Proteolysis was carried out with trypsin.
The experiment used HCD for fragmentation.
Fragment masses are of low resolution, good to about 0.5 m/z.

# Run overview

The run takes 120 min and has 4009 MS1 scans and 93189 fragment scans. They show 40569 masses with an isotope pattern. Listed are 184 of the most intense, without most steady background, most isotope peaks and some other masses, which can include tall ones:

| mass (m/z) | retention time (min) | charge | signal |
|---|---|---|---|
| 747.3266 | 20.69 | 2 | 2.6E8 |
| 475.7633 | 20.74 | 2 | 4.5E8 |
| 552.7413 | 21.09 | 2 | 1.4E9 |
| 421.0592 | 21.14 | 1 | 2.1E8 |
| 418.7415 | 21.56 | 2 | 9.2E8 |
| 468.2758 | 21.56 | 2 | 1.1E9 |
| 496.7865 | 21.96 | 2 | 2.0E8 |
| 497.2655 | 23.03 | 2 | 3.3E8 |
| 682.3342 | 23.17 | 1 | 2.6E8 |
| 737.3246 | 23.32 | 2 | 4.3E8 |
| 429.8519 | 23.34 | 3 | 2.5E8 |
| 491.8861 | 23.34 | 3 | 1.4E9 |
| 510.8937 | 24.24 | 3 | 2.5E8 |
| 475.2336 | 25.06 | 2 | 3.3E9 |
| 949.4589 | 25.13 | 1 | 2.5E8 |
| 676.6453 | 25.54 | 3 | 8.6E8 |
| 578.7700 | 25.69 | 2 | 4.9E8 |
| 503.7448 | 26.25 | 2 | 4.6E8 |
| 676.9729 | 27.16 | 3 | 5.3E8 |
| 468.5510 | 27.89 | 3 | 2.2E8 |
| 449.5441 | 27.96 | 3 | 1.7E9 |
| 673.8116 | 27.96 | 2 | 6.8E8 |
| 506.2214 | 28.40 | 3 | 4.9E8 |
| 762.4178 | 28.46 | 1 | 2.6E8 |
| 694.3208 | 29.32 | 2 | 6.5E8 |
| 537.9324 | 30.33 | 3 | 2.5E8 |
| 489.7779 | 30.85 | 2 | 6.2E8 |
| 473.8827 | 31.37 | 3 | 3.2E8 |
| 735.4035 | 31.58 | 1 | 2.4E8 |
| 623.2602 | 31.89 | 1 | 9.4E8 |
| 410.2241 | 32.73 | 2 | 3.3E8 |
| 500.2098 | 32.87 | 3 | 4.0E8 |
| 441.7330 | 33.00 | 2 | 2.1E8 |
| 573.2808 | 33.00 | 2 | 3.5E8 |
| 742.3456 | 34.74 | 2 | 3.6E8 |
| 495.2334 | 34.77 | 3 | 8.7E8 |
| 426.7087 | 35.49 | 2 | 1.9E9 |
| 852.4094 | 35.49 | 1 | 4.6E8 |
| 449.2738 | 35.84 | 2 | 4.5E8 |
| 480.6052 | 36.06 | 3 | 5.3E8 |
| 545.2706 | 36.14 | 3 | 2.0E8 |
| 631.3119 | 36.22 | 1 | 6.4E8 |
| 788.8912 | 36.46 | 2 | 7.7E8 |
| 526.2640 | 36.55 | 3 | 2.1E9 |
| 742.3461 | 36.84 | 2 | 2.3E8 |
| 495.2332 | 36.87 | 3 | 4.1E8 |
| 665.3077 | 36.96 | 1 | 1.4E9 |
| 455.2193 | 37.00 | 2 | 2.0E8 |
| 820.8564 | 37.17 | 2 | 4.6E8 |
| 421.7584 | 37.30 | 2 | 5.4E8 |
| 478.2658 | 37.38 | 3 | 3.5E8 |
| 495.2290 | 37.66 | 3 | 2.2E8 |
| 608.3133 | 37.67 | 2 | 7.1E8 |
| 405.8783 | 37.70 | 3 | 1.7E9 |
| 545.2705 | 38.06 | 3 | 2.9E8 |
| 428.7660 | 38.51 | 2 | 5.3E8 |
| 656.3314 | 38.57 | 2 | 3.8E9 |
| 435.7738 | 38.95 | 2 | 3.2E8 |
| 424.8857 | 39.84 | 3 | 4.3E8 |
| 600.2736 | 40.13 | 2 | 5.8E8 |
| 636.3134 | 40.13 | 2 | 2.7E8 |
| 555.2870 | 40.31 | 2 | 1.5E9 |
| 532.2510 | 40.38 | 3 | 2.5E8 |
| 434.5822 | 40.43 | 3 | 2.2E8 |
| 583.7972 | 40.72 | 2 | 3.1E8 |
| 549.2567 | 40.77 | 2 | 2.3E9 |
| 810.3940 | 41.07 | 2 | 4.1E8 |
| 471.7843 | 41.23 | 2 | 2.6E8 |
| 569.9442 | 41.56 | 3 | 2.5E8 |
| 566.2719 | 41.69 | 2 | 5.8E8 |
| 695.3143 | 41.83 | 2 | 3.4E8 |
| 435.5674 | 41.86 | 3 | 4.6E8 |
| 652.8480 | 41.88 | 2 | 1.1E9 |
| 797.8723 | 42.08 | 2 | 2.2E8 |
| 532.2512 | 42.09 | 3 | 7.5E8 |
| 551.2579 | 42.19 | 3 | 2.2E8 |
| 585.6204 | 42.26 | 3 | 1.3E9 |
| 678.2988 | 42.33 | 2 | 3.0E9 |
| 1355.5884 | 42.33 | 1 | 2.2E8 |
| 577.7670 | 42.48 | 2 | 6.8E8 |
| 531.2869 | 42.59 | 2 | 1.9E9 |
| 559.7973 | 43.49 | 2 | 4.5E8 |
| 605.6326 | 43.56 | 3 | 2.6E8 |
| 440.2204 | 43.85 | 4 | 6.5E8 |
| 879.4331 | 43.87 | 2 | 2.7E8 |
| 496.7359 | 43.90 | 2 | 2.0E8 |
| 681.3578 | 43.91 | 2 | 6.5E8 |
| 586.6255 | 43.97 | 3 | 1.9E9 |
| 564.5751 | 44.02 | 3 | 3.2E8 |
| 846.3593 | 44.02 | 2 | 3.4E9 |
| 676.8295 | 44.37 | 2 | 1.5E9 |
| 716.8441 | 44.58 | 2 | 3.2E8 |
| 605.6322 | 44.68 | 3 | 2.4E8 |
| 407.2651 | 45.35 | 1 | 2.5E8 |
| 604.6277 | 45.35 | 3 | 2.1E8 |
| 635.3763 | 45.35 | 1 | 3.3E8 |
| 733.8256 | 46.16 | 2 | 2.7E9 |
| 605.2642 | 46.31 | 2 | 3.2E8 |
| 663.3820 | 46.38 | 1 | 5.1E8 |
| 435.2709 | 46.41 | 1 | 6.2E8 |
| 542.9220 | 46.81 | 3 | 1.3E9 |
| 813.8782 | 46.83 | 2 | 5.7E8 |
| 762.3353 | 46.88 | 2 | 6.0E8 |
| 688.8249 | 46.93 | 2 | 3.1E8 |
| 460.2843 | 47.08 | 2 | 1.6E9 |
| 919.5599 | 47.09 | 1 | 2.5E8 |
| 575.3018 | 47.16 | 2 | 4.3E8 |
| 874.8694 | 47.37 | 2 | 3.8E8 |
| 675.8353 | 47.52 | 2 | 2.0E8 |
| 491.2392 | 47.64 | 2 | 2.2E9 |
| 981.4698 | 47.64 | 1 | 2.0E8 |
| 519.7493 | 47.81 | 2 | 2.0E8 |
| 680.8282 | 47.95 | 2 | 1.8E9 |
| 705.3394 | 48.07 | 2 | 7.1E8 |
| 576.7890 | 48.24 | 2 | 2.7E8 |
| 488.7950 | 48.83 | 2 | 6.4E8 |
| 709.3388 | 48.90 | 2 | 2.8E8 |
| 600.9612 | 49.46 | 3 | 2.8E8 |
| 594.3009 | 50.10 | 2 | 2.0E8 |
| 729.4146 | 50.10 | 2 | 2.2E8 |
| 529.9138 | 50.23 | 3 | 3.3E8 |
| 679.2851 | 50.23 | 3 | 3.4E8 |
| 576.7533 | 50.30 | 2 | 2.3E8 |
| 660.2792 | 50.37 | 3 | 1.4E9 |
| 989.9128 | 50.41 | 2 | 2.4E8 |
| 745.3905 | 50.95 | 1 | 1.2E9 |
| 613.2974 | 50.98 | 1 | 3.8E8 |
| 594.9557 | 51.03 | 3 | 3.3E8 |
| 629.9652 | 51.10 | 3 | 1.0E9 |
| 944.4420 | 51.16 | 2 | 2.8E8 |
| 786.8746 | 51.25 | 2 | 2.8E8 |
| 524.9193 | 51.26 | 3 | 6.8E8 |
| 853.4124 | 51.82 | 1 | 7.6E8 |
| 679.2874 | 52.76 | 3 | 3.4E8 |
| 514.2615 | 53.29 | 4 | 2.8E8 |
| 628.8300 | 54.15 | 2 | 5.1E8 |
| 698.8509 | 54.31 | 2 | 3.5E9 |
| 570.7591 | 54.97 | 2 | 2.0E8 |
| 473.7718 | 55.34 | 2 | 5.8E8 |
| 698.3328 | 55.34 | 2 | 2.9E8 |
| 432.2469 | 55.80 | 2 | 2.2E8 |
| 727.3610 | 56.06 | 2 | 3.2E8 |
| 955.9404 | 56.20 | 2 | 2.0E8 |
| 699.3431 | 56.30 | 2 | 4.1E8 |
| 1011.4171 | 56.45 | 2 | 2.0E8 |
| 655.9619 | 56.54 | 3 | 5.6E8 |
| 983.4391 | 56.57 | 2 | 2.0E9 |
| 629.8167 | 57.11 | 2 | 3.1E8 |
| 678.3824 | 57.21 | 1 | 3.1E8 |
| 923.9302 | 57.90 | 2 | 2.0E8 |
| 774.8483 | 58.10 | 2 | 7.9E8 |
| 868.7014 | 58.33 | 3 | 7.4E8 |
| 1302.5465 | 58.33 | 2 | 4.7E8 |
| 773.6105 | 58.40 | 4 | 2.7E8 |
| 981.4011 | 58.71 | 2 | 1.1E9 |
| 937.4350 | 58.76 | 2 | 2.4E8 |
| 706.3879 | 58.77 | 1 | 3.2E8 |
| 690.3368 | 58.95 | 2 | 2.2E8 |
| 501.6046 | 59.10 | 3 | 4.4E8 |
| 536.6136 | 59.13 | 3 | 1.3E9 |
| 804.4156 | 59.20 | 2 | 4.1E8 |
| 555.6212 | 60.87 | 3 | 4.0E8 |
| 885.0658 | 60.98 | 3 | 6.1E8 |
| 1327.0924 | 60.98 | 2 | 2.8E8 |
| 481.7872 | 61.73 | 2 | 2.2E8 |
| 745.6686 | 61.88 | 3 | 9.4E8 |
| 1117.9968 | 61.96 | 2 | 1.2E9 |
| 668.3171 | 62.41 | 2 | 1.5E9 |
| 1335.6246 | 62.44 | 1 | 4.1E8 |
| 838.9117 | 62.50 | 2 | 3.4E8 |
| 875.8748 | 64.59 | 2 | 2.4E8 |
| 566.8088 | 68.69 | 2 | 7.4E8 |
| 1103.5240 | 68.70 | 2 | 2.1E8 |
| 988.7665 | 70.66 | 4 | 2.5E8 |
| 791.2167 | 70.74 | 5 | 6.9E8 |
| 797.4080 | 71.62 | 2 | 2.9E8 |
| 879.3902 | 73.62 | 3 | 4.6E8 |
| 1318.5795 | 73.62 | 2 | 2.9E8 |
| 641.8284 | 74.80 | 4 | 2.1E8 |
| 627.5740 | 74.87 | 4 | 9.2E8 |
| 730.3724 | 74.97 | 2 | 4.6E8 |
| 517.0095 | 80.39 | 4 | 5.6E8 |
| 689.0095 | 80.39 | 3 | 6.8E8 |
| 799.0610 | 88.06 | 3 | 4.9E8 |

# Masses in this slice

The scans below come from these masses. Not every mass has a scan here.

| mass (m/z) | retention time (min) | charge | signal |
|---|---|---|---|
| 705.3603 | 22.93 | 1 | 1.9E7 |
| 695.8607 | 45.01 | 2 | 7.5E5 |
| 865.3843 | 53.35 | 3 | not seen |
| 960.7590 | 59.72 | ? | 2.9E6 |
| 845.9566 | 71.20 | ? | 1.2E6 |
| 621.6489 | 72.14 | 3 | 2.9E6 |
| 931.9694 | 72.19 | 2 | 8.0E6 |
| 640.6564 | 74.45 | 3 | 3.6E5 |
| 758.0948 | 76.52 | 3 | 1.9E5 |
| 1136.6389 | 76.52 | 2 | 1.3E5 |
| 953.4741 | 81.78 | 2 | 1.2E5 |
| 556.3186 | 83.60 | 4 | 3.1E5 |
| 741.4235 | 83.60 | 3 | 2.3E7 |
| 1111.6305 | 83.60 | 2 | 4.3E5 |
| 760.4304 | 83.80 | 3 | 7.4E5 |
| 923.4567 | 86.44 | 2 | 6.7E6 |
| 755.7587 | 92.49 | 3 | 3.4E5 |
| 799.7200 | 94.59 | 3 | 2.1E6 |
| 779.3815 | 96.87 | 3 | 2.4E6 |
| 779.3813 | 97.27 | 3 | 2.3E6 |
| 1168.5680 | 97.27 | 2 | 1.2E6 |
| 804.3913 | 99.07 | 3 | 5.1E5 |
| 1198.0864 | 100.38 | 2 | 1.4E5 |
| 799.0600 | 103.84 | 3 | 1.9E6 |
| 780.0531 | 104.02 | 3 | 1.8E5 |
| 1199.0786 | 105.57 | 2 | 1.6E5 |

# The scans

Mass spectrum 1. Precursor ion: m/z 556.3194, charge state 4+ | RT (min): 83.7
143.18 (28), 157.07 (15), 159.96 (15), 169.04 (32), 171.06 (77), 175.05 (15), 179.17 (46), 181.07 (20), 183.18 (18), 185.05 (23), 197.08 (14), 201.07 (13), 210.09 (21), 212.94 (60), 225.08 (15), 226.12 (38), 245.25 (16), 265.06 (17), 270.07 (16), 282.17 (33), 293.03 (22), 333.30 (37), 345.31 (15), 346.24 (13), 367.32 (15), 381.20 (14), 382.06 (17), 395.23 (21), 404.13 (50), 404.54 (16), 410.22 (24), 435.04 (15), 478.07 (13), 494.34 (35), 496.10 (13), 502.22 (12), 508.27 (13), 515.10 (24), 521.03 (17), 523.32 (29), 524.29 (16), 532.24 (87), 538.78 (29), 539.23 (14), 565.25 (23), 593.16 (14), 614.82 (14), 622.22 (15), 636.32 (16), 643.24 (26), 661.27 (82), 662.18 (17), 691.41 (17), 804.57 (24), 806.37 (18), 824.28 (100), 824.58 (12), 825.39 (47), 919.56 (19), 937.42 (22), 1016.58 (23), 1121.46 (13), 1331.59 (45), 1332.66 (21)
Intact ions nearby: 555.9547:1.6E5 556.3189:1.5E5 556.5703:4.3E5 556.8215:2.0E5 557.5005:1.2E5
Interpreted peaks: {"y1": 175.05, "y3": 333.30, "y4": 404.13, "y5": 532.24, "y6": 661.27, "y7": 824.28, "y8": 937.42, "y10": 1121.46, "y12": 1331.59, "b2": 171.06, "b3": 270.07, "b4": 367.32, "y1-18": 157.07, "y7-18": 806.37, "y6-18 or b13(2+)": 643.24, "b14-17(2+) or b14-18(2+)": 691.41, "y6 iso1": 662.18, "y12 iso1": 1332.66}
Best candidate: AVVPDPALKPLALLYEQAASR
Probability correct: 99%

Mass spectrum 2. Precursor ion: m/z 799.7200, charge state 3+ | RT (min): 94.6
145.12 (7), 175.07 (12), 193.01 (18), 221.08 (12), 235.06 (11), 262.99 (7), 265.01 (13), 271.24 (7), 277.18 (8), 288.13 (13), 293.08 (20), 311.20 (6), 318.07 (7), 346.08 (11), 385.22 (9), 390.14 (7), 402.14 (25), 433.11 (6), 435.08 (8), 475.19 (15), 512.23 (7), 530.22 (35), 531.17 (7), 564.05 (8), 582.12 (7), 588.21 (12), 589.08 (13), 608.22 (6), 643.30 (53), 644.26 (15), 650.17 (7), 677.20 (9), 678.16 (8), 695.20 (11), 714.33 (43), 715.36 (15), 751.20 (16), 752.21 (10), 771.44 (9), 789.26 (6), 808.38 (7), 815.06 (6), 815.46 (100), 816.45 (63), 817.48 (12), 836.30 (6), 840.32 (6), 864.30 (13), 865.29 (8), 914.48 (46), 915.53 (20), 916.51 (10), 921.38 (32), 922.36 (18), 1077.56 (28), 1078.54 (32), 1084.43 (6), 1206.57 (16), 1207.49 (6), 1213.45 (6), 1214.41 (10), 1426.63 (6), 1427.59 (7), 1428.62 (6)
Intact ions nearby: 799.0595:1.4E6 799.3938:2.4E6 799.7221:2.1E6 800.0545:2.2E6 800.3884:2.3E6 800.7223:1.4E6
Interpreted peaks: none
Best candidate: no reliable match

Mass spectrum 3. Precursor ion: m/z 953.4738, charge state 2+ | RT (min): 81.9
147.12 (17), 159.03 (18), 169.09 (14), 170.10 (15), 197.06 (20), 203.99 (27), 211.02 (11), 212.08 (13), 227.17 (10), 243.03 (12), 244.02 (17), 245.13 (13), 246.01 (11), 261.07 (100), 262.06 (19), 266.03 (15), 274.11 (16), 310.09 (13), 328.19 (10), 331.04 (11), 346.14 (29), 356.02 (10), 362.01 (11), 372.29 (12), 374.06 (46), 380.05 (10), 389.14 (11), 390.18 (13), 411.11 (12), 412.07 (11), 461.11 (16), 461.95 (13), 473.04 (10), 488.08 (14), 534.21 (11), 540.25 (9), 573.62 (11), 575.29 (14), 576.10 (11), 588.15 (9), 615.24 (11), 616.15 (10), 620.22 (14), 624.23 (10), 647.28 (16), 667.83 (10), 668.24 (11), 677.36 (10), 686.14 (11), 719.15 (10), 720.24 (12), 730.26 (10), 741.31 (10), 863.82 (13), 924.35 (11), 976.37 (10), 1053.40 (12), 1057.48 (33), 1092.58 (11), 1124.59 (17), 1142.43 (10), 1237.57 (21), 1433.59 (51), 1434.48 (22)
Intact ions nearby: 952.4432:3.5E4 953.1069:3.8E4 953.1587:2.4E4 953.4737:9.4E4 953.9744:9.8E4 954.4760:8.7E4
Interpreted peaks: {"y1": 147.12, "y5": 534.21, "y6": 647.28, "y8": 924.35, "y9": 1053.40, "y10": 1124.59, "y11": 1237.57, "y13": 1433.59, "b2": 261.07, "b3": 374.06, "b4": 473.04, "b2-18": 243.03, "b3-18": 356.02, "a3": 346.14, "b1 or y2": 203.99, "y13 iso1": 1434.48}
Best candidate: [+43.0058]-C[+57.0215]GLVPVLAENYLSQDGK
Probability correct: 85%

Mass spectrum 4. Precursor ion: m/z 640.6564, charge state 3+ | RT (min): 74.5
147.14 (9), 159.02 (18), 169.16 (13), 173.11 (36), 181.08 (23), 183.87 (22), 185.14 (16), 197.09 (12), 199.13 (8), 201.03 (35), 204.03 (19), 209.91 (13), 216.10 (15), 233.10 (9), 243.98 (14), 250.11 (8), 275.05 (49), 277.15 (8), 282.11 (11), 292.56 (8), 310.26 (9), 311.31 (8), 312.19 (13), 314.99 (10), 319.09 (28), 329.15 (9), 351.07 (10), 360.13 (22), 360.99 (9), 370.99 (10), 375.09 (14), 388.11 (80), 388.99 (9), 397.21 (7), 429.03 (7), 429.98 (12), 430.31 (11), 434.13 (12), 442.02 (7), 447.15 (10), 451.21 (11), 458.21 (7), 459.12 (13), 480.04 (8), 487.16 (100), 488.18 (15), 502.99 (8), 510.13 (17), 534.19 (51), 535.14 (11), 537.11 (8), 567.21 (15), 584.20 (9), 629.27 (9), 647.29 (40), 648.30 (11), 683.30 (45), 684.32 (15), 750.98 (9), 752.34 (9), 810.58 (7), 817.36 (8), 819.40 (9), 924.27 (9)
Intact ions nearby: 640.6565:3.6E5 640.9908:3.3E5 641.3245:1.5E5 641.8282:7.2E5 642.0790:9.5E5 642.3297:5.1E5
Against scan 3, this peptide measures about 14.01 Da heavier. The peaks in common include scan 3's y1, y5 and y6. Shifted by that mass: that scan's b2 to 275.05, b3 to 388.11, b4 to 487.16.
Interpreted peaks: {"y1": 147.14, "y2": 204.03, "y3": 319.09, "y4": 447.15, "y5": 534.19, "y6": 647.29, "b2": 275.05, "b3": 388.11, "b4": 487.16, "b5": 584.20, "b5(2+)": 292.56, "b6": 683.30, "b8(2+)": 434.13, "y4-18": 429.03, "y6-18": 629.27, "a3": 360.13, "b3 iso1": 388.99, "b4 iso1": 488.18, "y5 iso1": 535.14, "y6 iso1": 648.30, "b6 iso1": 684.32}
Best candidate: [+57.0215]-C[+57.0215]GLVPVLAENYLSQDGK
Probability correct: 75%

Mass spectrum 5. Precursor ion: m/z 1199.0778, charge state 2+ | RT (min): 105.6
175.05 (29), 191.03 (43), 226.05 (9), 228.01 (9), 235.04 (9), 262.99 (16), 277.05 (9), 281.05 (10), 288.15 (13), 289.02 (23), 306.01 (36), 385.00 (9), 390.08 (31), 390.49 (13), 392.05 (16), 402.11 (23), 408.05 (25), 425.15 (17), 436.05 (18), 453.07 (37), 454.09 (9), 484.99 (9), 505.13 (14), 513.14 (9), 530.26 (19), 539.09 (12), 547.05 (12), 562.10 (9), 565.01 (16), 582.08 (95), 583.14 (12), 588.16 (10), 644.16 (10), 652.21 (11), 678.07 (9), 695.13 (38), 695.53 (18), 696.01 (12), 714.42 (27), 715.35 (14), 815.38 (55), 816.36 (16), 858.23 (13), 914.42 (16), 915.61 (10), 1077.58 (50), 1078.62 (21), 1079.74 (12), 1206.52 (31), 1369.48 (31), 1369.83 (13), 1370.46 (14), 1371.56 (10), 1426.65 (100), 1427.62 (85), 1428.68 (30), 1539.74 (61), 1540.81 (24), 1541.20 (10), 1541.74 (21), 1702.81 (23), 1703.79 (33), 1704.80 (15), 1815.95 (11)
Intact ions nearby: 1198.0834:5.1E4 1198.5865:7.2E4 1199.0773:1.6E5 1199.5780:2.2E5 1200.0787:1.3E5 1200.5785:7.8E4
Interpreted peaks: {"y1": 175.05, "y2": 288.15, "y3": 402.11, "y4": 530.26, "y6": 714.42, "y7": 815.38, "y8": 914.42, "y9": 1077.58, "y10": 1206.52, "y11": 1369.48, "y12": 1426.65, "y13": 1539.74, "y14": 1702.81, "y15": 1815.95, "b1": 191.03, "b2": 306.01, "b3": 453.07, "b4": 582.08, "b5": 695.13, "b6": 858.23, "y4-17": 513.14, "b2-17": 289.02, "b3-17": 436.05, "a3": 425.15, "b3 iso1": 454.09, "b4 iso1": 583.14, "y6 iso1": 715.35, "y7 iso1": 816.36, "y8 iso1": 915.61, "y9 iso1": 1078.62, "y12 iso1": 1427.62, "y13 iso1": 1540.81}
Best candidate: [+43.0058]-M[+15.9949]DFELYLGYEYVTALQNLR
Probability correct: 90%

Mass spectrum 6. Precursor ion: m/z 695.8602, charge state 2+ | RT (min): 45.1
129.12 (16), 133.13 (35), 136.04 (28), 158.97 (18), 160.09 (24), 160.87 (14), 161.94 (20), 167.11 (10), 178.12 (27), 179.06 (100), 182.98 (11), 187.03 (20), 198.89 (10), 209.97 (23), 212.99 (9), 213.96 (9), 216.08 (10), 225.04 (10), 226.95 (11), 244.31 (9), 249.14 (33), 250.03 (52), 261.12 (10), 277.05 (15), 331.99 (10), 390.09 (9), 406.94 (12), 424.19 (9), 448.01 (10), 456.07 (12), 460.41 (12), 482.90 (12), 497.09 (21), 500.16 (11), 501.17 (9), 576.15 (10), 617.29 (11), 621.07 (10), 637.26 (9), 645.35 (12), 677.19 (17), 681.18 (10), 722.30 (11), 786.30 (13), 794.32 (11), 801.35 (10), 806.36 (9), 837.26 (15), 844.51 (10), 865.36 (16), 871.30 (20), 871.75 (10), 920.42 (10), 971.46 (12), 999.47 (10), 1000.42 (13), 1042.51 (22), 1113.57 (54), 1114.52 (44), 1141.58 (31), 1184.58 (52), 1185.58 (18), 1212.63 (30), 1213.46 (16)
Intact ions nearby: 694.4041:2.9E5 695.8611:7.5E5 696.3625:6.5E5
Interpreted peaks: {"y1": 179.06, "y2": 250.03, "y10": 1114.52, "b2": 277.05, "b3": 390.09, "b5": 645.35, "b8": 999.47, "b10": 1141.58, "b11": 1212.63, "a2": 249.14, "a5": 617.29, "a9": 1042.51, "a10": 1113.57, "a11": 1184.58, "Imm-Y": 136.04, "b11 iso1": 1213.46}
Best candidate: LYLVRPEQAAAC[+57.0215]
Probability correct: 99%

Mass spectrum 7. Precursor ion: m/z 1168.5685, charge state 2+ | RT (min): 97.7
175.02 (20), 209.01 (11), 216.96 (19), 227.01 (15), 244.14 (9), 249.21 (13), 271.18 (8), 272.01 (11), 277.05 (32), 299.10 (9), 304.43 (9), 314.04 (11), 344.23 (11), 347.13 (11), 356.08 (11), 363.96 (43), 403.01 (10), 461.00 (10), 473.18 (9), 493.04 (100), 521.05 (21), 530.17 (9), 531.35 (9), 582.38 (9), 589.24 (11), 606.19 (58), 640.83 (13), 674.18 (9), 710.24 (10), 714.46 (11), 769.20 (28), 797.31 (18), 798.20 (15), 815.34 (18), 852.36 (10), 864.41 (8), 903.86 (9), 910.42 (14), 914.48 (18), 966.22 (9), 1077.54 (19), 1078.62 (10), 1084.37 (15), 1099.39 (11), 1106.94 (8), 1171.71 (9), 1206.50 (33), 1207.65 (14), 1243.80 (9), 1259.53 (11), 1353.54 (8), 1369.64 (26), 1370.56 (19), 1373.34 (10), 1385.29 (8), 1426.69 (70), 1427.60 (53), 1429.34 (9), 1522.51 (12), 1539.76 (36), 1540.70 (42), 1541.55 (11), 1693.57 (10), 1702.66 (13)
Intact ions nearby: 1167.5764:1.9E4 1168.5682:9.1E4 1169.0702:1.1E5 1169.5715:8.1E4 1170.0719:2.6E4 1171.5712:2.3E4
Relative to scan 5, this peptide measures about 61.02 Da lighter. Recurring here: that scan's y6, y7, y8, y9, y10, y11, y12 and y13. Shifted by that mass: scan 5's b4 to 521.05, b6 to 797.31.
Interpreted peaks: {"y1": 175.02, "y4": 530.17, "y6": 714.46, "y7": 815.34, "y8": 914.48, "y9": 1077.54, "y10": 1206.50, "y11": 1369.64, "y12": 1426.69, "y13": 1539.76, "y14(2+)": 852.36, "b4": 521.05, "b6": 797.31, "b7": 910.42, "b10": 1259.53, "b14": 1693.57, "y2-17": 271.18, "b2-18": 227.01, "a2": 216.96, "a3": 363.96, "a4": 493.04, "a5": 606.19, "a6": 769.20, "y9 iso1": 1078.62, "y10 iso1": 1207.65, "y11 iso1": 1370.56, "y12 iso1": 1427.60, "y13 iso1": 1540.70}
Best candidate: M[+15.9949]D[-18.0106]FELYLGYEYVTALQNLR
Probability correct: 85%
Other contenders: M[+15.9949]DFE[-18.0106]LYLGYEYVTALQNLR (confidence 5%)
The fragments leave the site open.

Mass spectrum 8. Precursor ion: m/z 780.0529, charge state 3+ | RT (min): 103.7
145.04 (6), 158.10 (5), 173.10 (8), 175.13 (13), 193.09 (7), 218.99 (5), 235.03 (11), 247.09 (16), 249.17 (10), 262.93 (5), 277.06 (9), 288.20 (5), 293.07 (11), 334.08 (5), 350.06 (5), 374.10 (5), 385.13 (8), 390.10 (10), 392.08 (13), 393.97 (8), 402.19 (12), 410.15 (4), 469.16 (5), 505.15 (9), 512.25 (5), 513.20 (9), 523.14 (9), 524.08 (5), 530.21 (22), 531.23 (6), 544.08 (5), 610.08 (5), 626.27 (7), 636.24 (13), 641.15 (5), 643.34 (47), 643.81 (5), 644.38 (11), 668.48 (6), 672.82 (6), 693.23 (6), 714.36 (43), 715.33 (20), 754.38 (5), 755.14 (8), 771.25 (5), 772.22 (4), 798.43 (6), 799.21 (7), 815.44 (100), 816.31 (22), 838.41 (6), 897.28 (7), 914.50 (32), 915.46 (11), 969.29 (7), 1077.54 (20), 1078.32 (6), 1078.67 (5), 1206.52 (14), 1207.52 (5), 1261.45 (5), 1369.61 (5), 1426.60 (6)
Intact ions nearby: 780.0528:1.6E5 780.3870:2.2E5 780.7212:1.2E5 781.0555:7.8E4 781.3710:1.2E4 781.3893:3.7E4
Relative to scan 7, the neutral mass is about 2.01 Da heavier. Shared peaks include that scan's y4, y6, y7, y8, y9, y10, y11 and y12.
Interpreted peaks: {"y1": 175.13, "y2": 288.20, "y3": 402.19, "y4": 530.21, "y5": 643.34, "y6": 714.36, "y7": 815.44, "y8": 914.50, "y9": 1077.54, "y10": 1206.52, "y11": 1369.61, "y12": 1426.60, "b2": 247.09, "b3": 393.97, "b4": 523.14, "b5": 636.24, "b6": 799.21, "b8": 969.29, "b10": 1261.45, "y1-17": 158.10, "y3-17": 385.13, "y4-18": 512.25, "y4-17": 513.20, "y5-17": 626.27, "y7-17": 798.43, "b4-18": 505.15, "a2": 218.99, "a6": 771.25, "y4 iso1": 531.23, "y6 iso1": 715.33, "y7 iso1": 816.31, "y8 iso1": 915.46, "y10 iso1": 1207.52}
Best candidate: MDFELYLGYEYVTALQNLR
Probability correct: 99%

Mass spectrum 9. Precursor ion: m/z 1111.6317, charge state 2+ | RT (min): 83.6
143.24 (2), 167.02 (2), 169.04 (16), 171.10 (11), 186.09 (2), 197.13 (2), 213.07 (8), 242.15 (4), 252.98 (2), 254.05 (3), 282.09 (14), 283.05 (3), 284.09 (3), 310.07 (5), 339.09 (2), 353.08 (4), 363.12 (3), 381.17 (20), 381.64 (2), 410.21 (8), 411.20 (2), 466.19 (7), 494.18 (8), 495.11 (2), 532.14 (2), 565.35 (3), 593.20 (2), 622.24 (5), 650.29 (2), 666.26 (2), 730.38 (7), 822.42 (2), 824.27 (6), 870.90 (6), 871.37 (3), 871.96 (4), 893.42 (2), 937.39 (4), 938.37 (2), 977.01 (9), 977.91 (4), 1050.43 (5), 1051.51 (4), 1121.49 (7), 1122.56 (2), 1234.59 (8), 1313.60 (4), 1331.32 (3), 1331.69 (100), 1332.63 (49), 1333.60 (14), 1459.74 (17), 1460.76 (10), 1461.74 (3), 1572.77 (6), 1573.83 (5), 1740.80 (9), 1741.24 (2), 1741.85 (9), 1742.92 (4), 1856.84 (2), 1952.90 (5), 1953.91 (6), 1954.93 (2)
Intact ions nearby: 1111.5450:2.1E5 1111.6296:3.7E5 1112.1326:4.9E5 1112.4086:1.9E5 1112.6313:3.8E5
Same neutral mass as scan 1, at another charge and at about the same time. Recurring here: scan 1's b2, y5, y7, y8, y10 and y12.
Interpreted peaks: {"y5": 532.14, "y7": 824.27, "y8": 937.39, "y9": 1050.43, "y10": 1121.49, "y11": 1234.59, "y12": 1331.69, "y12(2+)": 666.26, "y13": 1459.74, "y13(2+)": 730.38, "y14": 1572.77, "y16": 1740.80, "y16(2+)": 870.90, "y18": 1952.90, "y18(2+)": 977.01, "b2": 171.10, "b7": 650.29, "y12-18": 1313.60, "a3": 242.15, "a4": 339.09, "a7": 622.24, "y8 iso1": 938.37, "y10 iso1": 1122.56, "y12 iso1": 1332.63, "y13 iso1": 1460.76, "y14 iso1": 1573.83, "y18 iso1": 1953.91}
Best candidate: AVVPDPALKPLALLYEQAASR
Probability correct: 99%

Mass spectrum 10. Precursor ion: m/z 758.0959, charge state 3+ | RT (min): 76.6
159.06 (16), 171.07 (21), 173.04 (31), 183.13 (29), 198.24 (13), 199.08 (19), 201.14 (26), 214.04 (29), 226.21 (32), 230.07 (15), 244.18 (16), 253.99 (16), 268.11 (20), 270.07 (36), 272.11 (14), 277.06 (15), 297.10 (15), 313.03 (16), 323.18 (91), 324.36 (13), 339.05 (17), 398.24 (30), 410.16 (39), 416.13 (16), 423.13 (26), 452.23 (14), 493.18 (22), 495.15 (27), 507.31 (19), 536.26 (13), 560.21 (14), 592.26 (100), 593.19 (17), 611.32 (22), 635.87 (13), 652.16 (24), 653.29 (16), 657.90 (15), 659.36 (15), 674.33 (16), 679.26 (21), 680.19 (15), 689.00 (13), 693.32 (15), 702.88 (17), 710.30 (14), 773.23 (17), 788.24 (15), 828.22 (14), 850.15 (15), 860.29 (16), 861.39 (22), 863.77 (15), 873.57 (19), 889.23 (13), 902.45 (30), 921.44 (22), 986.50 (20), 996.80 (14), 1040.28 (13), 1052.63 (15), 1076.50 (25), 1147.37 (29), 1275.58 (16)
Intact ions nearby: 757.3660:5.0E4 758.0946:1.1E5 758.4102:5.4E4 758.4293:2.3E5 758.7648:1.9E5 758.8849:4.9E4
Interpreted peaks: {"y2": 173.04, "y3": 270.07, "y4": 398.24, "y5": 495.15, "y6": 592.26, "y7": 679.26, "y11": 1076.50, "b2": 199.08, "b3": 313.03, "b4": 410.16, "b7": 710.30, "b9": 986.50, "y9-18": 902.45, "b5-18": 493.18, "b7-17": 693.32, "a2": 171.07, "a6": 611.32, "y6 iso1": 593.19}
Best candidate: VVNPTQAYLPLGVQLSPPKPGP
Probability correct: 99%

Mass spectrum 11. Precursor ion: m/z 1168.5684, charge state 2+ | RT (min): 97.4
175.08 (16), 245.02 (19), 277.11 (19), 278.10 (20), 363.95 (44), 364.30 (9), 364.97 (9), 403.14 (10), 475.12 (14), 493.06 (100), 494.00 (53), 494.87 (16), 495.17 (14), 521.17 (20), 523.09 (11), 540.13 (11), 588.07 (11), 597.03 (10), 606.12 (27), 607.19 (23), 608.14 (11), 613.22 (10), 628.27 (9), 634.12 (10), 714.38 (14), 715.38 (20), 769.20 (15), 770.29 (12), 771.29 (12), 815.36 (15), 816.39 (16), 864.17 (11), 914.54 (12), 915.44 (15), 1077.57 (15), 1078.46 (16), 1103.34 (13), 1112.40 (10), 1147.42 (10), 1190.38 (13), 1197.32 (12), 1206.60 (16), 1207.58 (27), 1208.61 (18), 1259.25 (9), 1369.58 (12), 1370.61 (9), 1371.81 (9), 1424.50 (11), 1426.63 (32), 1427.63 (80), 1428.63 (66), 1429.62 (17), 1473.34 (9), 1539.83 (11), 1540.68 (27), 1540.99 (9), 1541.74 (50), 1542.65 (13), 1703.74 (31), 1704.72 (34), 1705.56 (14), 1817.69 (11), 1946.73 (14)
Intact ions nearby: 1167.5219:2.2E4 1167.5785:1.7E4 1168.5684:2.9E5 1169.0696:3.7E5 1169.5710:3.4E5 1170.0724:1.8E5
Interpreted peaks: {"y1": 175.08, "y6": 714.38, "y7": 815.36, "y8": 914.54, "y9": 1077.57, "y10": 1206.60, "y11": 1369.58, "y12": 1426.63, "y13": 1539.83, "b2": 245.02, "b4": 521.17, "b5": 634.12, "b9-18": 1112.40, "a3": 363.95, "a4": 493.06, "a6": 769.20, "y11 iso1": 1370.61}
Best candidate: M[+15.9949]D[-18.0106]FELYLGYEYVTALQNLR
Probability correct: 40%

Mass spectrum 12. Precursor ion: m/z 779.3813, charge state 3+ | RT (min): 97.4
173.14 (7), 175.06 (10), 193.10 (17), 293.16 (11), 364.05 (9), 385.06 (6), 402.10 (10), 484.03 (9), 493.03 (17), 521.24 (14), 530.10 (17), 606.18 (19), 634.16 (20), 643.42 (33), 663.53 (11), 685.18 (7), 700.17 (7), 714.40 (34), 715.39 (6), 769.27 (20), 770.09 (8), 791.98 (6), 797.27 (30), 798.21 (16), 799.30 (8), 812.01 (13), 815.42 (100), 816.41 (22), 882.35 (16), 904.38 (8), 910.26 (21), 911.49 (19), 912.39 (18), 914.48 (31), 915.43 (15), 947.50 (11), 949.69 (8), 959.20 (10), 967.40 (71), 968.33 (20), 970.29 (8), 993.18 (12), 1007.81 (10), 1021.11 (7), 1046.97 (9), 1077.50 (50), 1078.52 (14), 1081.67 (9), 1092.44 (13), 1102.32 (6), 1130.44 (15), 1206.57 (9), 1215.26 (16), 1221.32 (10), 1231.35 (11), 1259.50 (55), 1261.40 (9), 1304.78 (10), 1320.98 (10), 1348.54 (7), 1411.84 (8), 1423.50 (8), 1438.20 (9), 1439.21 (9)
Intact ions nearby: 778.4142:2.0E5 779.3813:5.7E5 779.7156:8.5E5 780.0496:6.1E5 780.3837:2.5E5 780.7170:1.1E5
Same neutral mass as scan 7, in a different charge state and at about the same time. Shared peaks include that scan's b7, b10, y1, y6, y7, y8, y9 and y10.
Interpreted peaks: {"y1": 175.06, "y3": 402.10, "y5": 643.42, "y6": 714.40, "y7": 815.42, "y8": 914.48, "y9": 1077.50, "y10": 1206.57, "y11(2+)": 685.18, "y17(2+)": 1046.97, "b4": 521.24, "b5": 634.16, "b6": 797.27, "b7": 910.26, "b8": 967.40, "b9": 1130.44, "b10": 1259.50, "b13(2+)": 812.01, "b15(2+)": 904.38, "b18(2+)": 1081.67, "y3-17": 385.06, "a3": 364.05, "a5": 606.18, "a6": 769.27, "a7": 882.35, "y6 iso1": 715.39, "b6 iso1": 798.21, "y7 iso1": 816.41, "y8 iso1": 915.43, "b8 iso1": 968.33, "y9 iso1": 1078.52}
Best candidate: M[+15.9949]D[-18.0106]FELYLGYEYVTALQNLR
Probability correct: 70%
Other contenders: M[+15.9949]DFE[-18.0106]LYLGYEYVTALQNLR (confidence 15%)
The fragments leave the site open.

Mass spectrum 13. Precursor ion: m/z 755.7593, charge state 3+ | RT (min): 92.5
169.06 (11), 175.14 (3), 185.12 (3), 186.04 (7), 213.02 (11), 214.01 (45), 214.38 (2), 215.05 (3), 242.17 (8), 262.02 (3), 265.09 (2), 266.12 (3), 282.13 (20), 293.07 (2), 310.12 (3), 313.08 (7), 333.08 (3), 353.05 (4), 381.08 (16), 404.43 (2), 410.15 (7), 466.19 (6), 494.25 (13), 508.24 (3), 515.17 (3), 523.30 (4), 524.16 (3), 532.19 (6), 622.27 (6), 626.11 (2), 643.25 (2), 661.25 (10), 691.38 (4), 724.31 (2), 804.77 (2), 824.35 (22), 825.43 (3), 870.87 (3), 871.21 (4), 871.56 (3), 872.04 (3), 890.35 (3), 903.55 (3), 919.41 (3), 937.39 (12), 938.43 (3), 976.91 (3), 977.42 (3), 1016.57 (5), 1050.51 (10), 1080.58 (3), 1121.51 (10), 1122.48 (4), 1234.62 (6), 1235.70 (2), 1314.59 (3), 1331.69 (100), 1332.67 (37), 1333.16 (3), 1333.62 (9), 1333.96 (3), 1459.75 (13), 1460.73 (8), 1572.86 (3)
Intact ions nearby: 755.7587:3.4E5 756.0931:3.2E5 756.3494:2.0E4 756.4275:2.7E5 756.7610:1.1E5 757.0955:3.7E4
Compared with scan 9, the neutral mass is about 43.01 Da heavier. Recurring here: scan 9's y9, y10, y11, y12, y13, y14, y16(2+) and y18(2+). Moved by the same mass: that scan's b2 to 214.01.
Interpreted peaks: {"y1": 175.14, "y2": 262.02, "y3": 333.08, "y5": 532.19, "y6": 661.25, "y7": 824.35, "y8": 937.39, "y9": 1050.51, "y10": 1121.51, "y11": 1234.62, "y12": 1331.69, "y13": 1459.75, "y14": 1572.86, "y16(2+)": 871.21, "y18(2+)": 976.91, "b2": 214.01, "b3": 313.08, "b4": 410.15, "b6": 622.27, "y5-17": 515.17, "y6-18": 643.25, "y12-17": 1314.59, "a2": 186.04, "y7 iso1": 825.43, "y8 iso1": 938.43, "y10 iso1": 1122.48, "y11 iso1": 1235.70, "y12 iso1": 1332.67, "y13 iso1": 1460.73}
Best candidate: [+43.0058]-AVVPDPALKPLALLYEQAASR
Probability correct: 90%

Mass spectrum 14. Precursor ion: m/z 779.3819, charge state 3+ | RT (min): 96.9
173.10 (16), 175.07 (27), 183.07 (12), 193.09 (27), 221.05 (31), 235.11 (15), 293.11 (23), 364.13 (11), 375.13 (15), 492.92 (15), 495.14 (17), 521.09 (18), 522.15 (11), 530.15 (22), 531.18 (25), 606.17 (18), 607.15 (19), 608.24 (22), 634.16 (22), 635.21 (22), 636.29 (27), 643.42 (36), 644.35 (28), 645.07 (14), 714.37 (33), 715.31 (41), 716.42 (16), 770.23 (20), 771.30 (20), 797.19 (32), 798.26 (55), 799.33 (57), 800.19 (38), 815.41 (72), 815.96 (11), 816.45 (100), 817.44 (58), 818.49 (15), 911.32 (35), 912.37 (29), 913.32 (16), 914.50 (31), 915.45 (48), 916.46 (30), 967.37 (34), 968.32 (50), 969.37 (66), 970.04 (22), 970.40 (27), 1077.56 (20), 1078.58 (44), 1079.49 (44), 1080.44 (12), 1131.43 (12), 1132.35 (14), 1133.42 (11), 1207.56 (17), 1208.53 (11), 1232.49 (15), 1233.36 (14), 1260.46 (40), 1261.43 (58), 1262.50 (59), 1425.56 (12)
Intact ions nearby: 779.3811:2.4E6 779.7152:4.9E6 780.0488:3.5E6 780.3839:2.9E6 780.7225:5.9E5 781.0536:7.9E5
Same neutral mass as scan 7, at another charge. The peaks in common include that scan's b4, b6, y1, y6, y7, y8 and y9.
Interpreted peaks: {"y1": 175.07, "y5": 643.42, "y6": 714.37, "y7": 815.41, "y8": 914.50, "y9": 1077.56, "y13(2+)": 770.23, "b4": 521.09, "b5": 634.16, "b6": 797.19, "b8": 967.37, "b16(2+)": 968.32, "a3": 364.13, "a5": 606.17, "y4 or y9-18(2+)": 530.15}
Best candidate: M[+15.9949]D[-18.0106]FELYLGYEYVTALQNLR
Probability correct: 75%
Other contenders: M[+15.9949]DFE[-18.0106]LYLGYEYVTALQNLR (confidence 10%)
The fragments leave the site open.

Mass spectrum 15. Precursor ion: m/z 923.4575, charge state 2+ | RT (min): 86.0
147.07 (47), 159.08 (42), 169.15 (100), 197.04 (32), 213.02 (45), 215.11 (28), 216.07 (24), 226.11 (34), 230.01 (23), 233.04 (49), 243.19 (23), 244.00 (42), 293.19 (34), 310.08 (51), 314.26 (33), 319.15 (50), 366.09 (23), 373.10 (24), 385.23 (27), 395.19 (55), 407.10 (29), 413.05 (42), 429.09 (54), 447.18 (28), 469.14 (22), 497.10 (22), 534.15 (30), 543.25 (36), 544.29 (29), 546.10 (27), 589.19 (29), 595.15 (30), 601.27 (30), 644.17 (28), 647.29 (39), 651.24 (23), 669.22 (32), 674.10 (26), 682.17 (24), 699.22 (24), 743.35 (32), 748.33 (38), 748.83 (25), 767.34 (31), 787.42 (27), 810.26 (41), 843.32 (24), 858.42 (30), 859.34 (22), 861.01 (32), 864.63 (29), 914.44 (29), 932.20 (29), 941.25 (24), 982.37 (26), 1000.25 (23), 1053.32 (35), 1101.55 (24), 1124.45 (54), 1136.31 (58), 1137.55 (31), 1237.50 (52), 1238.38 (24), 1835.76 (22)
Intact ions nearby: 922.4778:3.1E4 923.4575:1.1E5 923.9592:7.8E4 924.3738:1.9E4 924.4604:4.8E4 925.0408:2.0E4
Interpreted peaks: none
Best candidate: unassigned

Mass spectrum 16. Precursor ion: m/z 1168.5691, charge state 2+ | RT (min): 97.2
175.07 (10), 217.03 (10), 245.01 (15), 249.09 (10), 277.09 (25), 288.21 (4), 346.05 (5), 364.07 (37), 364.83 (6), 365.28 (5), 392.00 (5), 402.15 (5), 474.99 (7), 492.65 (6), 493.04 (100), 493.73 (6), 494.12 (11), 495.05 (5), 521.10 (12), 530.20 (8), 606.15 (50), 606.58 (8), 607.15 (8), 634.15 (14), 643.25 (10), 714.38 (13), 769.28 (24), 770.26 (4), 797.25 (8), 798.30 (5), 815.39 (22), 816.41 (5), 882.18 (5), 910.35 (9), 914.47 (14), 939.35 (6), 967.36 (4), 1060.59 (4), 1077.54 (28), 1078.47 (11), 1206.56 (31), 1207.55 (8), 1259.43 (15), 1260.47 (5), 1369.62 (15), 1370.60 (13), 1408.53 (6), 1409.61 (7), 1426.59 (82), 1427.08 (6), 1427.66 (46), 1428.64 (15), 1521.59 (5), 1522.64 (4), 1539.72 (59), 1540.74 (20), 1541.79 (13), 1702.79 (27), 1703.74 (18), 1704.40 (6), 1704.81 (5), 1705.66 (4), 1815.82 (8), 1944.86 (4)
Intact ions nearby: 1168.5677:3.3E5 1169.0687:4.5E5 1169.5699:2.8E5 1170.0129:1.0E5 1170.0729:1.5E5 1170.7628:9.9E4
The same precursor as scan 7 and at about the same time. Recurring here: that scan's y6, y7, y8, y9, y10, y11, y12 and y13.
Interpreted peaks: {"y1": 175.07, "y2": 288.21, "y3": 402.15, "y4": 530.20, "y5": 643.25, "y6": 714.38, "y7": 815.39, "y8": 914.47, "y9": 1077.54, "y10": 1206.56, "y11": 1369.62, "y12": 1426.59, "y13": 1539.72, "y14": 1702.79, "y15": 1815.82, "y16": 1944.86, "b2": 245.01, "b3": 392.00, "b4": 521.10, "b5": 634.15, "b6": 797.25, "b7": 910.35, "b8": 967.36, "b10": 1259.43, "b12": 1521.59, "y9-17": 1060.59, "y12-18": 1408.53, "y12-17": 1409.61, "a2": 217.03, "a3": 364.07, "a4": 493.04, "a5": 606.15, "a6": 769.28, "a7": 882.18, "a8": 939.35, "y7 iso1": 816.41, "y9 iso1": 1078.47, "y10 iso1": 1207.55, "b10 iso1": 1260.47, "y11 iso1": 1370.60, "y13 iso1": 1540.74, "y14 iso1": 1703.74}
Best candidate: M[+15.9949]D[-18.0106]FELYLGYEYVTALQNLR
Probability correct: 90%

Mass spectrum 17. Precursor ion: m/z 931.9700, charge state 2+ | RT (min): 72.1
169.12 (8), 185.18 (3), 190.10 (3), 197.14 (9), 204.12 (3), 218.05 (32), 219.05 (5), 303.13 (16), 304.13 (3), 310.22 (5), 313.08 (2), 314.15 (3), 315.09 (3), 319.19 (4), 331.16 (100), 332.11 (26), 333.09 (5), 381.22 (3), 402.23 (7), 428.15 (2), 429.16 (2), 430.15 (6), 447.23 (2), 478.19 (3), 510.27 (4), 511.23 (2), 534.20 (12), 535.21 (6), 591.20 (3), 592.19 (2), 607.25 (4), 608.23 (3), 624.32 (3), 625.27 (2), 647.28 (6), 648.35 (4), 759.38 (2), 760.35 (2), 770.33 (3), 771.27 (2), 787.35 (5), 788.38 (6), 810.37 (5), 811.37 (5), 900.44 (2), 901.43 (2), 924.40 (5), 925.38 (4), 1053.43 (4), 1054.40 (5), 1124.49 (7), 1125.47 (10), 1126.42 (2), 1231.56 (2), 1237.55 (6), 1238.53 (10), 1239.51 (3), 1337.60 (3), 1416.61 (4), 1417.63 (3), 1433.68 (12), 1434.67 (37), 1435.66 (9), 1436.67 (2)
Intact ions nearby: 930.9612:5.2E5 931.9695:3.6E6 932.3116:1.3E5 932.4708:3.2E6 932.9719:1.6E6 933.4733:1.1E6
Against scan 3, this peptide measures about 43.01 Da lighter. Shared peaks include that scan's y5, y6, y8, y10, y11 and y13. Shifted by that mass: that scan's b2 to 218.05, b3 to 331.16.
Interpreted peaks: {"y2": 204.12, "y3": 319.19, "y4": 447.23, "y5": 534.20, "y6": 647.28, "y8": 924.40, "y10": 1124.49, "y11": 1237.55, "y13": 1433.68, "b2": 218.05, "b3": 331.16, "y4-18": 429.16, "b3-18": 313.08, "a2": 190.10, "a3": 303.13, "a4": 402.23}
Best candidate: C[+57.0215]GLVPVLAENYLSQDGK
Probability correct: 99%

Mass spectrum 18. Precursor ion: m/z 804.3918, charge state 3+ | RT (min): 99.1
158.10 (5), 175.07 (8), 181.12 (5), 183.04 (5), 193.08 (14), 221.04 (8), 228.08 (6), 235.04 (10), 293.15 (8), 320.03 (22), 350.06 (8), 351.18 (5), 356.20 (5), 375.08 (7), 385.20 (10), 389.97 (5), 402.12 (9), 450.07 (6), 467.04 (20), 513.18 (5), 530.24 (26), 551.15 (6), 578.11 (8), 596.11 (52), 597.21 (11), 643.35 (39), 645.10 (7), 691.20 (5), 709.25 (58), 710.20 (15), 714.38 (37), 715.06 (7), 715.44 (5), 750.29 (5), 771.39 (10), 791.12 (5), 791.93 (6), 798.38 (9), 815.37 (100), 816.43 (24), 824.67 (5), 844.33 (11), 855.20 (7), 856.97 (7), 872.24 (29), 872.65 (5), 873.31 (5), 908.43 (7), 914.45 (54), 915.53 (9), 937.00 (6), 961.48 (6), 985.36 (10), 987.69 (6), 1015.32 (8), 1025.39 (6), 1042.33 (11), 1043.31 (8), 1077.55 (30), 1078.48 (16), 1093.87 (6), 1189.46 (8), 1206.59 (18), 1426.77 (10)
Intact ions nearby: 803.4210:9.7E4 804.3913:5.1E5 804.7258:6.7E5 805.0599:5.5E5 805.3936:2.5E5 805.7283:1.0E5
Relative to scan 5, this peptide measures about 14.01 Da heavier. Recurring here: that scan's y3, y4, y6, y7, y8, y9, y10 and y12. Shifted by that mass: scan 5's b2 to 320.03, b3 to 467.04, b4 to 596.11, b5 to 709.25, b6 to 872.24.
Interpreted peaks: {"y1": 175.07, "y3": 402.12, "y4": 530.24, "y5": 643.35, "y6": 714.38, "y7": 815.37, "y8": 914.45, "y9": 1077.55, "y10": 1206.59, "y12": 1426.77, "y15(2+)": 908.43, "b2": 320.03, "b3": 467.04, "b4": 596.11, "b5": 709.25, "b6": 872.24, "b7": 985.36, "b8": 1042.33, "y1-17": 158.10, "y3-17": 385.20, "y4-17": 513.18, "b4-18": 578.11, "b5-18": 691.20, "a6": 844.33, "b4 iso1": 597.21, "b5 iso1": 710.20, "y7 iso1": 816.43, "y8 iso1": 915.53, "b8 iso1": 1043.31, "y9 iso1": 1078.48}
Best candidate: [+57.0215]-M[+15.9949]DFELYLGYEYVTALQNLR
Probability correct: 55%
Other contenders: M[+15.9949]D[+57.0215]FELYLGYEYVTALQNLR (confidence 35%)
The fragments leave the site open.

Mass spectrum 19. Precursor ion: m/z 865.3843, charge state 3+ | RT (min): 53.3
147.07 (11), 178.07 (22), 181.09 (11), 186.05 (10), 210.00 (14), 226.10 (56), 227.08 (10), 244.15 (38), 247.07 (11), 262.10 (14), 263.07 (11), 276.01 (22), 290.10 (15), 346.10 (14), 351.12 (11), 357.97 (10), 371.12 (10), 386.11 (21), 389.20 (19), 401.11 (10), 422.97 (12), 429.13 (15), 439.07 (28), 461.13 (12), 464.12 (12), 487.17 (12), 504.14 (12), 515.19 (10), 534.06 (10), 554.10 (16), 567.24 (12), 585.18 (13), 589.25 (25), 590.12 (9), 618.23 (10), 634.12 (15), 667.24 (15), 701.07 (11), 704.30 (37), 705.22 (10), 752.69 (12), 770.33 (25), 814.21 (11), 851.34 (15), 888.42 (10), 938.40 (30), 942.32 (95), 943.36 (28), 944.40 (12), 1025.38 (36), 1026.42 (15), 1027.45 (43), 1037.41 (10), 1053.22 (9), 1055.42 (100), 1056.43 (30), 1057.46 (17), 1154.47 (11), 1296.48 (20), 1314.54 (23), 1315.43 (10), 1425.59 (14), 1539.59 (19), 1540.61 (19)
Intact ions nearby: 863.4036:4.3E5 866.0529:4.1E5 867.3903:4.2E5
Interpreted peaks: {"y1": 147.07, "y2": 244.15, "y4": 429.13, "y5": 589.25, "y6": 704.30, "y7": 851.34, "y8": 938.40, "y9": 1025.38, "y10": 1154.47, "y11": 1314.54, "y11(3+)": 439.07, "y13": 1539.59, "y13(2+)": 770.33, "b3": 389.20, "b4": 504.14, "b5": 667.24, "b7": 942.32, "b8": 1055.42, "y2-18": 226.10, "y11-18": 1296.48, "b3-18": 371.12, "b4-17": 487.17, "a8": 1027.45, "y5 iso1": 590.12, "y6 iso1": 705.22, "b7 iso1": 943.36, "y9 iso1": 1026.42, "b8 iso1": 1056.43, "y11 iso1": 1315.43, "y13 iso1": 1540.61}
Best candidate: KLFDYC[+57.0215]DIPQC[+57.0215]ESSFDC[+57.0215]GKPK
Probability correct: 99%

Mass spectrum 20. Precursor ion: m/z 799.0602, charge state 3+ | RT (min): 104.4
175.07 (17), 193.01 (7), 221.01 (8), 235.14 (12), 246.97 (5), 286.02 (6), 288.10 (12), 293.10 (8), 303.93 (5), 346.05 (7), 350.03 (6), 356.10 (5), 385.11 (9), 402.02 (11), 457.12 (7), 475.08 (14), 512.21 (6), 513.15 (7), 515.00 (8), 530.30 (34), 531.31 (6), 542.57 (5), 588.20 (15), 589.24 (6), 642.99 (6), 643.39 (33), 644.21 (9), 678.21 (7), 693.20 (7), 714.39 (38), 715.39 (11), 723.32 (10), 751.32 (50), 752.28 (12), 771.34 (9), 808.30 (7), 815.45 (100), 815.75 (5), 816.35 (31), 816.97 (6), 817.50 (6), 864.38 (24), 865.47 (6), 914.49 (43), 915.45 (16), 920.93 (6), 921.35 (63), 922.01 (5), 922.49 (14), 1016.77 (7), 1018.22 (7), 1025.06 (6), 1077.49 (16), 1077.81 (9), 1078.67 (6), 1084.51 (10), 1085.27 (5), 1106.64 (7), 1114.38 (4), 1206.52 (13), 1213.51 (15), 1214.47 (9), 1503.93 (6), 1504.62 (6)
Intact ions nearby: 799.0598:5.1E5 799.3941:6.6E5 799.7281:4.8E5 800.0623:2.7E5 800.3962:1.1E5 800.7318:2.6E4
Interpreted peaks: {"y1": 175.07, "y2": 288.10, "y3": 402.02, "y4": 530.30, "y5": 643.39, "y6": 714.39, "y7": 815.45, "y8": 914.49, "y9": 1077.49, "y10": 1206.52, "b2": 303.93, "b5": 693.20, "y3-17": 385.11, "y4-18": 512.21, "y4-17": 513.15, "b2-18": 286.02, "y4 iso1": 531.31, "y5 iso1": 644.21, "y6 iso1": 715.39, "y8 iso1": 915.45}
Best candidate: M[+57.0215]DFELYLGYEYVTALQNLR
Probability correct: 35%
Other contenders: MD[+57.0215]FELYLGYEYVTALQNLR (confidence 15%); [+57.0215]-MDFELYLGYEYVTALQNLR (confidence 15%); MDFE[+57.0215]LYLGYEYVTALQNLR (confidence 10%)
The fragments leave the site open.

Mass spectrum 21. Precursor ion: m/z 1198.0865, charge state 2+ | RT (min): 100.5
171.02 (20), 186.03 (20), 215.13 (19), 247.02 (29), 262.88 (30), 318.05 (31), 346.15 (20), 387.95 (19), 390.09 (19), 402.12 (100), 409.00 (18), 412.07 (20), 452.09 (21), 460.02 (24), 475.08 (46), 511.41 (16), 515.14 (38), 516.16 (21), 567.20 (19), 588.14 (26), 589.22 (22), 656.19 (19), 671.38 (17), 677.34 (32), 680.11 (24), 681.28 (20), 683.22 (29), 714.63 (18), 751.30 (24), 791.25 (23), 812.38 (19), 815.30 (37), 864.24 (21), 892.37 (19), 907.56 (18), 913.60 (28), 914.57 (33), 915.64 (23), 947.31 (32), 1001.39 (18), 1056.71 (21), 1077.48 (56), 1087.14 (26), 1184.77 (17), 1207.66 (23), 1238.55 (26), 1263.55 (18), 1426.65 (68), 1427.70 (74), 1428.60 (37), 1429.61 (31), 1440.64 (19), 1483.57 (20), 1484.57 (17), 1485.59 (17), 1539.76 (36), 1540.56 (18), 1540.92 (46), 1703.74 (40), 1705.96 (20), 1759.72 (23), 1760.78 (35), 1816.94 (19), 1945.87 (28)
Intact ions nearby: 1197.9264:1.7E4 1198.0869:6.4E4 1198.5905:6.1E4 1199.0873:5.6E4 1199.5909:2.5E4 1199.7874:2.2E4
Compared with scan 8, this peptide measures about 57.02 Da heavier. Shared peaks include scan 8's b2, y3, y7, y8 and y9. Shifted by that mass: that scan's y10 to 1263.55, y11 to 1426.65, y12 to 1483.57.
Interpreted peaks: {"y3": 402.12, "y7": 815.30, "y8": 914.57, "y9": 1077.48, "y10": 1263.55, "y11": 1426.65, "y12": 1483.57, "y14": 1759.72, "y16(2+)": 1001.39, "b2": 247.02, "y8 iso1": 915.64, "y11 iso1": 1427.70, "y12 iso1": 1484.57}
Best candidate: MDFELYLGYE[+57.0215]YVTALQNLR
Probability correct: 50%
Other contenders: MDFE[+57.0215]LYLGYEYVTALQNLR (confidence 25%)
The fragments leave the site open.

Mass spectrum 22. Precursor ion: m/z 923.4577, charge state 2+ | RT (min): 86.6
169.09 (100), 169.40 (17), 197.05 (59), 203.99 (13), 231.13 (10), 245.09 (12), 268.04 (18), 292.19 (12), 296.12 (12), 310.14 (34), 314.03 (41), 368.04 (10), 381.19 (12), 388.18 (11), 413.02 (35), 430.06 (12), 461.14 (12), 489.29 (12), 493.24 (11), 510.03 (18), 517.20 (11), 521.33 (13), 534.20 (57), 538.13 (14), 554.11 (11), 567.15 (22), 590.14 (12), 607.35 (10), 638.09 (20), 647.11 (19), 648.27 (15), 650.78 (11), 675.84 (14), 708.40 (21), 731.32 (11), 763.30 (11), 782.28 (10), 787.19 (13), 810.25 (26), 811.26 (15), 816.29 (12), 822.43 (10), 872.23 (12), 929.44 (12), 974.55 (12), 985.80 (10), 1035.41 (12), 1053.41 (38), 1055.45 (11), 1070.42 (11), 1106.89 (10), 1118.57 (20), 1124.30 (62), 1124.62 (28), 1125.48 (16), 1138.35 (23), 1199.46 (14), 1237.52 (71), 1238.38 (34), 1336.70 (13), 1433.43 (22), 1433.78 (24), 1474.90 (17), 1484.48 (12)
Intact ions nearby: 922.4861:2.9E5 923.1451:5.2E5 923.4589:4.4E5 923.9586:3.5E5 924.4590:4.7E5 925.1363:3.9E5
Compared with scan 17, this peptide measures about 17.02 Da lighter. The peaks in common include scan 17's y2, y5, y6, y10, y11 and y13. Moved by the same mass: that scan's b3 to 314.03.
Interpreted peaks: {"y2": 203.99, "y5": 534.20, "y6": 647.11, "y7": 810.25, "y9": 1053.41, "y10": 1124.30, "y11": 1237.52, "y12": 1336.70, "y13": 1433.78, "b3": 314.03, "b4": 413.02, "b5": 510.03, "b11": 1199.46, "y4-17": 430.06, "y5-17": 517.20, "y9-18": 1035.41, "b3-18": 296.12, "y7 iso1": 811.26, "y11 iso1": 1238.38}
Best candidate: C[+39.9949]GLVPVLAENYLSQDGK
Probability correct: 70%

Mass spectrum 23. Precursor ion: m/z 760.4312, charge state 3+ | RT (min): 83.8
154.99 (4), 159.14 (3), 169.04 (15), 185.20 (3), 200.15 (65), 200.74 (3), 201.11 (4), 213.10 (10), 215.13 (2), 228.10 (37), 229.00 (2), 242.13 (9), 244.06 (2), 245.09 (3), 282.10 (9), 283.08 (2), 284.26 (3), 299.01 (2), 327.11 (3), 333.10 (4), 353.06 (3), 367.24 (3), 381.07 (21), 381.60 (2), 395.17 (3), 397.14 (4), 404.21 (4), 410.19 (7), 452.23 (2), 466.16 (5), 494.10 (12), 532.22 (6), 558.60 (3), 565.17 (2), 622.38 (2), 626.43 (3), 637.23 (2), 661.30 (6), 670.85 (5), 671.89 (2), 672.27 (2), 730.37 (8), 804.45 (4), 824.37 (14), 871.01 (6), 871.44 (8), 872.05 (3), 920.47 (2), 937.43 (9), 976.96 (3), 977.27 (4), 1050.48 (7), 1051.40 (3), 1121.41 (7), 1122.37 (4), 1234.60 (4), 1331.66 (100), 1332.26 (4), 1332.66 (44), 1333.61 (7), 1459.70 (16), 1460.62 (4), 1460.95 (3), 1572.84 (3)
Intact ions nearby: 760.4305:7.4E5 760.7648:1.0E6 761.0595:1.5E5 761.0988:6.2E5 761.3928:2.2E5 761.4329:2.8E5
Against scan 9, the neutral mass is about 57.02 Da heavier. Shared peaks include scan 9's y9, y10, y11, y12, y13, y13(2+), y14 and y18(2+). Moved by the same mass: scan 9's b2 to 228.10.
Interpreted peaks: {"y3": 333.10, "y4": 404.21, "y5": 532.22, "y6": 661.30, "y7": 824.37, "y8": 937.43, "y9": 1050.48, "y10": 1121.41, "y11": 1234.60, "y12": 1331.66, "y13": 1459.70, "y13(2+)": 730.37, "y14": 1572.84, "y16(2+)": 871.44, "y18(2+)": 976.96, "b2": 228.10, "b3": 327.11, "b4(2+)": 213.10, "y2-18": 244.06, "y2-17": 245.09, "a2": 200.15, "y9 iso1": 1051.40, "y10 iso1": 1122.37, "y13 iso1": 1460.62}
Best candidate: [+57.0215]-AVVPDPALKPLALLYEQAASR
Probability correct: 75%

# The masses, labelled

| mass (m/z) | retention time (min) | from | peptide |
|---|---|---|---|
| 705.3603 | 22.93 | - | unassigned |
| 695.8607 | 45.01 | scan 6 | LYLVRPEQAAAC[+57.0215] |
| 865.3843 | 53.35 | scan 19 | KLFDYC[+57.0215]DIPQC[+57.0215]ESSFDC[+57.0215]GKPK |
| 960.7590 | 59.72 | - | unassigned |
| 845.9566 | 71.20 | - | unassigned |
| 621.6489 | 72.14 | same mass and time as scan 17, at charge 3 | C[+57.0215]GLVPVLAENYLSQDGK |
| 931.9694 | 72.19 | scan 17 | C[+57.0215]GLVPVLAENYLSQDGK |
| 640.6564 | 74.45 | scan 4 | [+57.0215]-C[+57.0215]GLVPVLAENYLSQDGK (uncertain) |
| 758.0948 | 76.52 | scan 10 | VVNPTQAYLPLGVQLSPPKPGP |
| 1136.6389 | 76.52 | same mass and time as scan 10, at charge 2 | VVNPTQAYLPLGVQLSPPKPGP |
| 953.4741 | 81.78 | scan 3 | [+43.0058]-C[+57.0215]GLVPVLAENYLSQDGK |
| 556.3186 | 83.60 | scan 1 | AVVPDPALKPLALLYEQAASR |
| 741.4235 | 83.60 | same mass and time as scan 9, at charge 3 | AVVPDPALKPLALLYEQAASR |
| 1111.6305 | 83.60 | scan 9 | AVVPDPALKPLALLYEQAASR |
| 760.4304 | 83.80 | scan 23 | [+57.0215]-AVVPDPALKPLALLYEQAASR (uncertain) |
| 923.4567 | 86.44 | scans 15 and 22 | C[+39.9949]GLVPVLAENYLSQDGK (uncertain) |
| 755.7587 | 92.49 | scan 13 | [+43.0058]-AVVPDPALKPLALLYEQAASR |
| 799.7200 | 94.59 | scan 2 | unassigned |
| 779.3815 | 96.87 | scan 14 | M[+15.9949]D[-18.0106]FELYLGYEYVTALQNLR (site uncertain) |
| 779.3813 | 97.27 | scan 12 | M[+15.9949]D[-18.0106]FELYLGYEYVTALQNLR (site uncertain) |
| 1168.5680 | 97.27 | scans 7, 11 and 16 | M[+15.9949]D[-18.0106]FELYLGYEYVTALQNLR |
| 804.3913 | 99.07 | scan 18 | [+57.0215]-M[+15.9949]DFELYLGYEYVTALQNLR (site uncertain) |
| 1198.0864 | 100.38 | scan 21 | MDFELYLGYE[+57.0215]YVTALQNLR (uncertain) |
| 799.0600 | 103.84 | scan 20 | M[+57.0215]DFELYLGYEYVTALQNLR (only a guess) |
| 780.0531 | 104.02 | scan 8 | MDFELYLGYEYVTALQNLR |
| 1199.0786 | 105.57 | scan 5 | [+43.0058]-M[+15.9949]DFELYLGYEYVTALQNLR |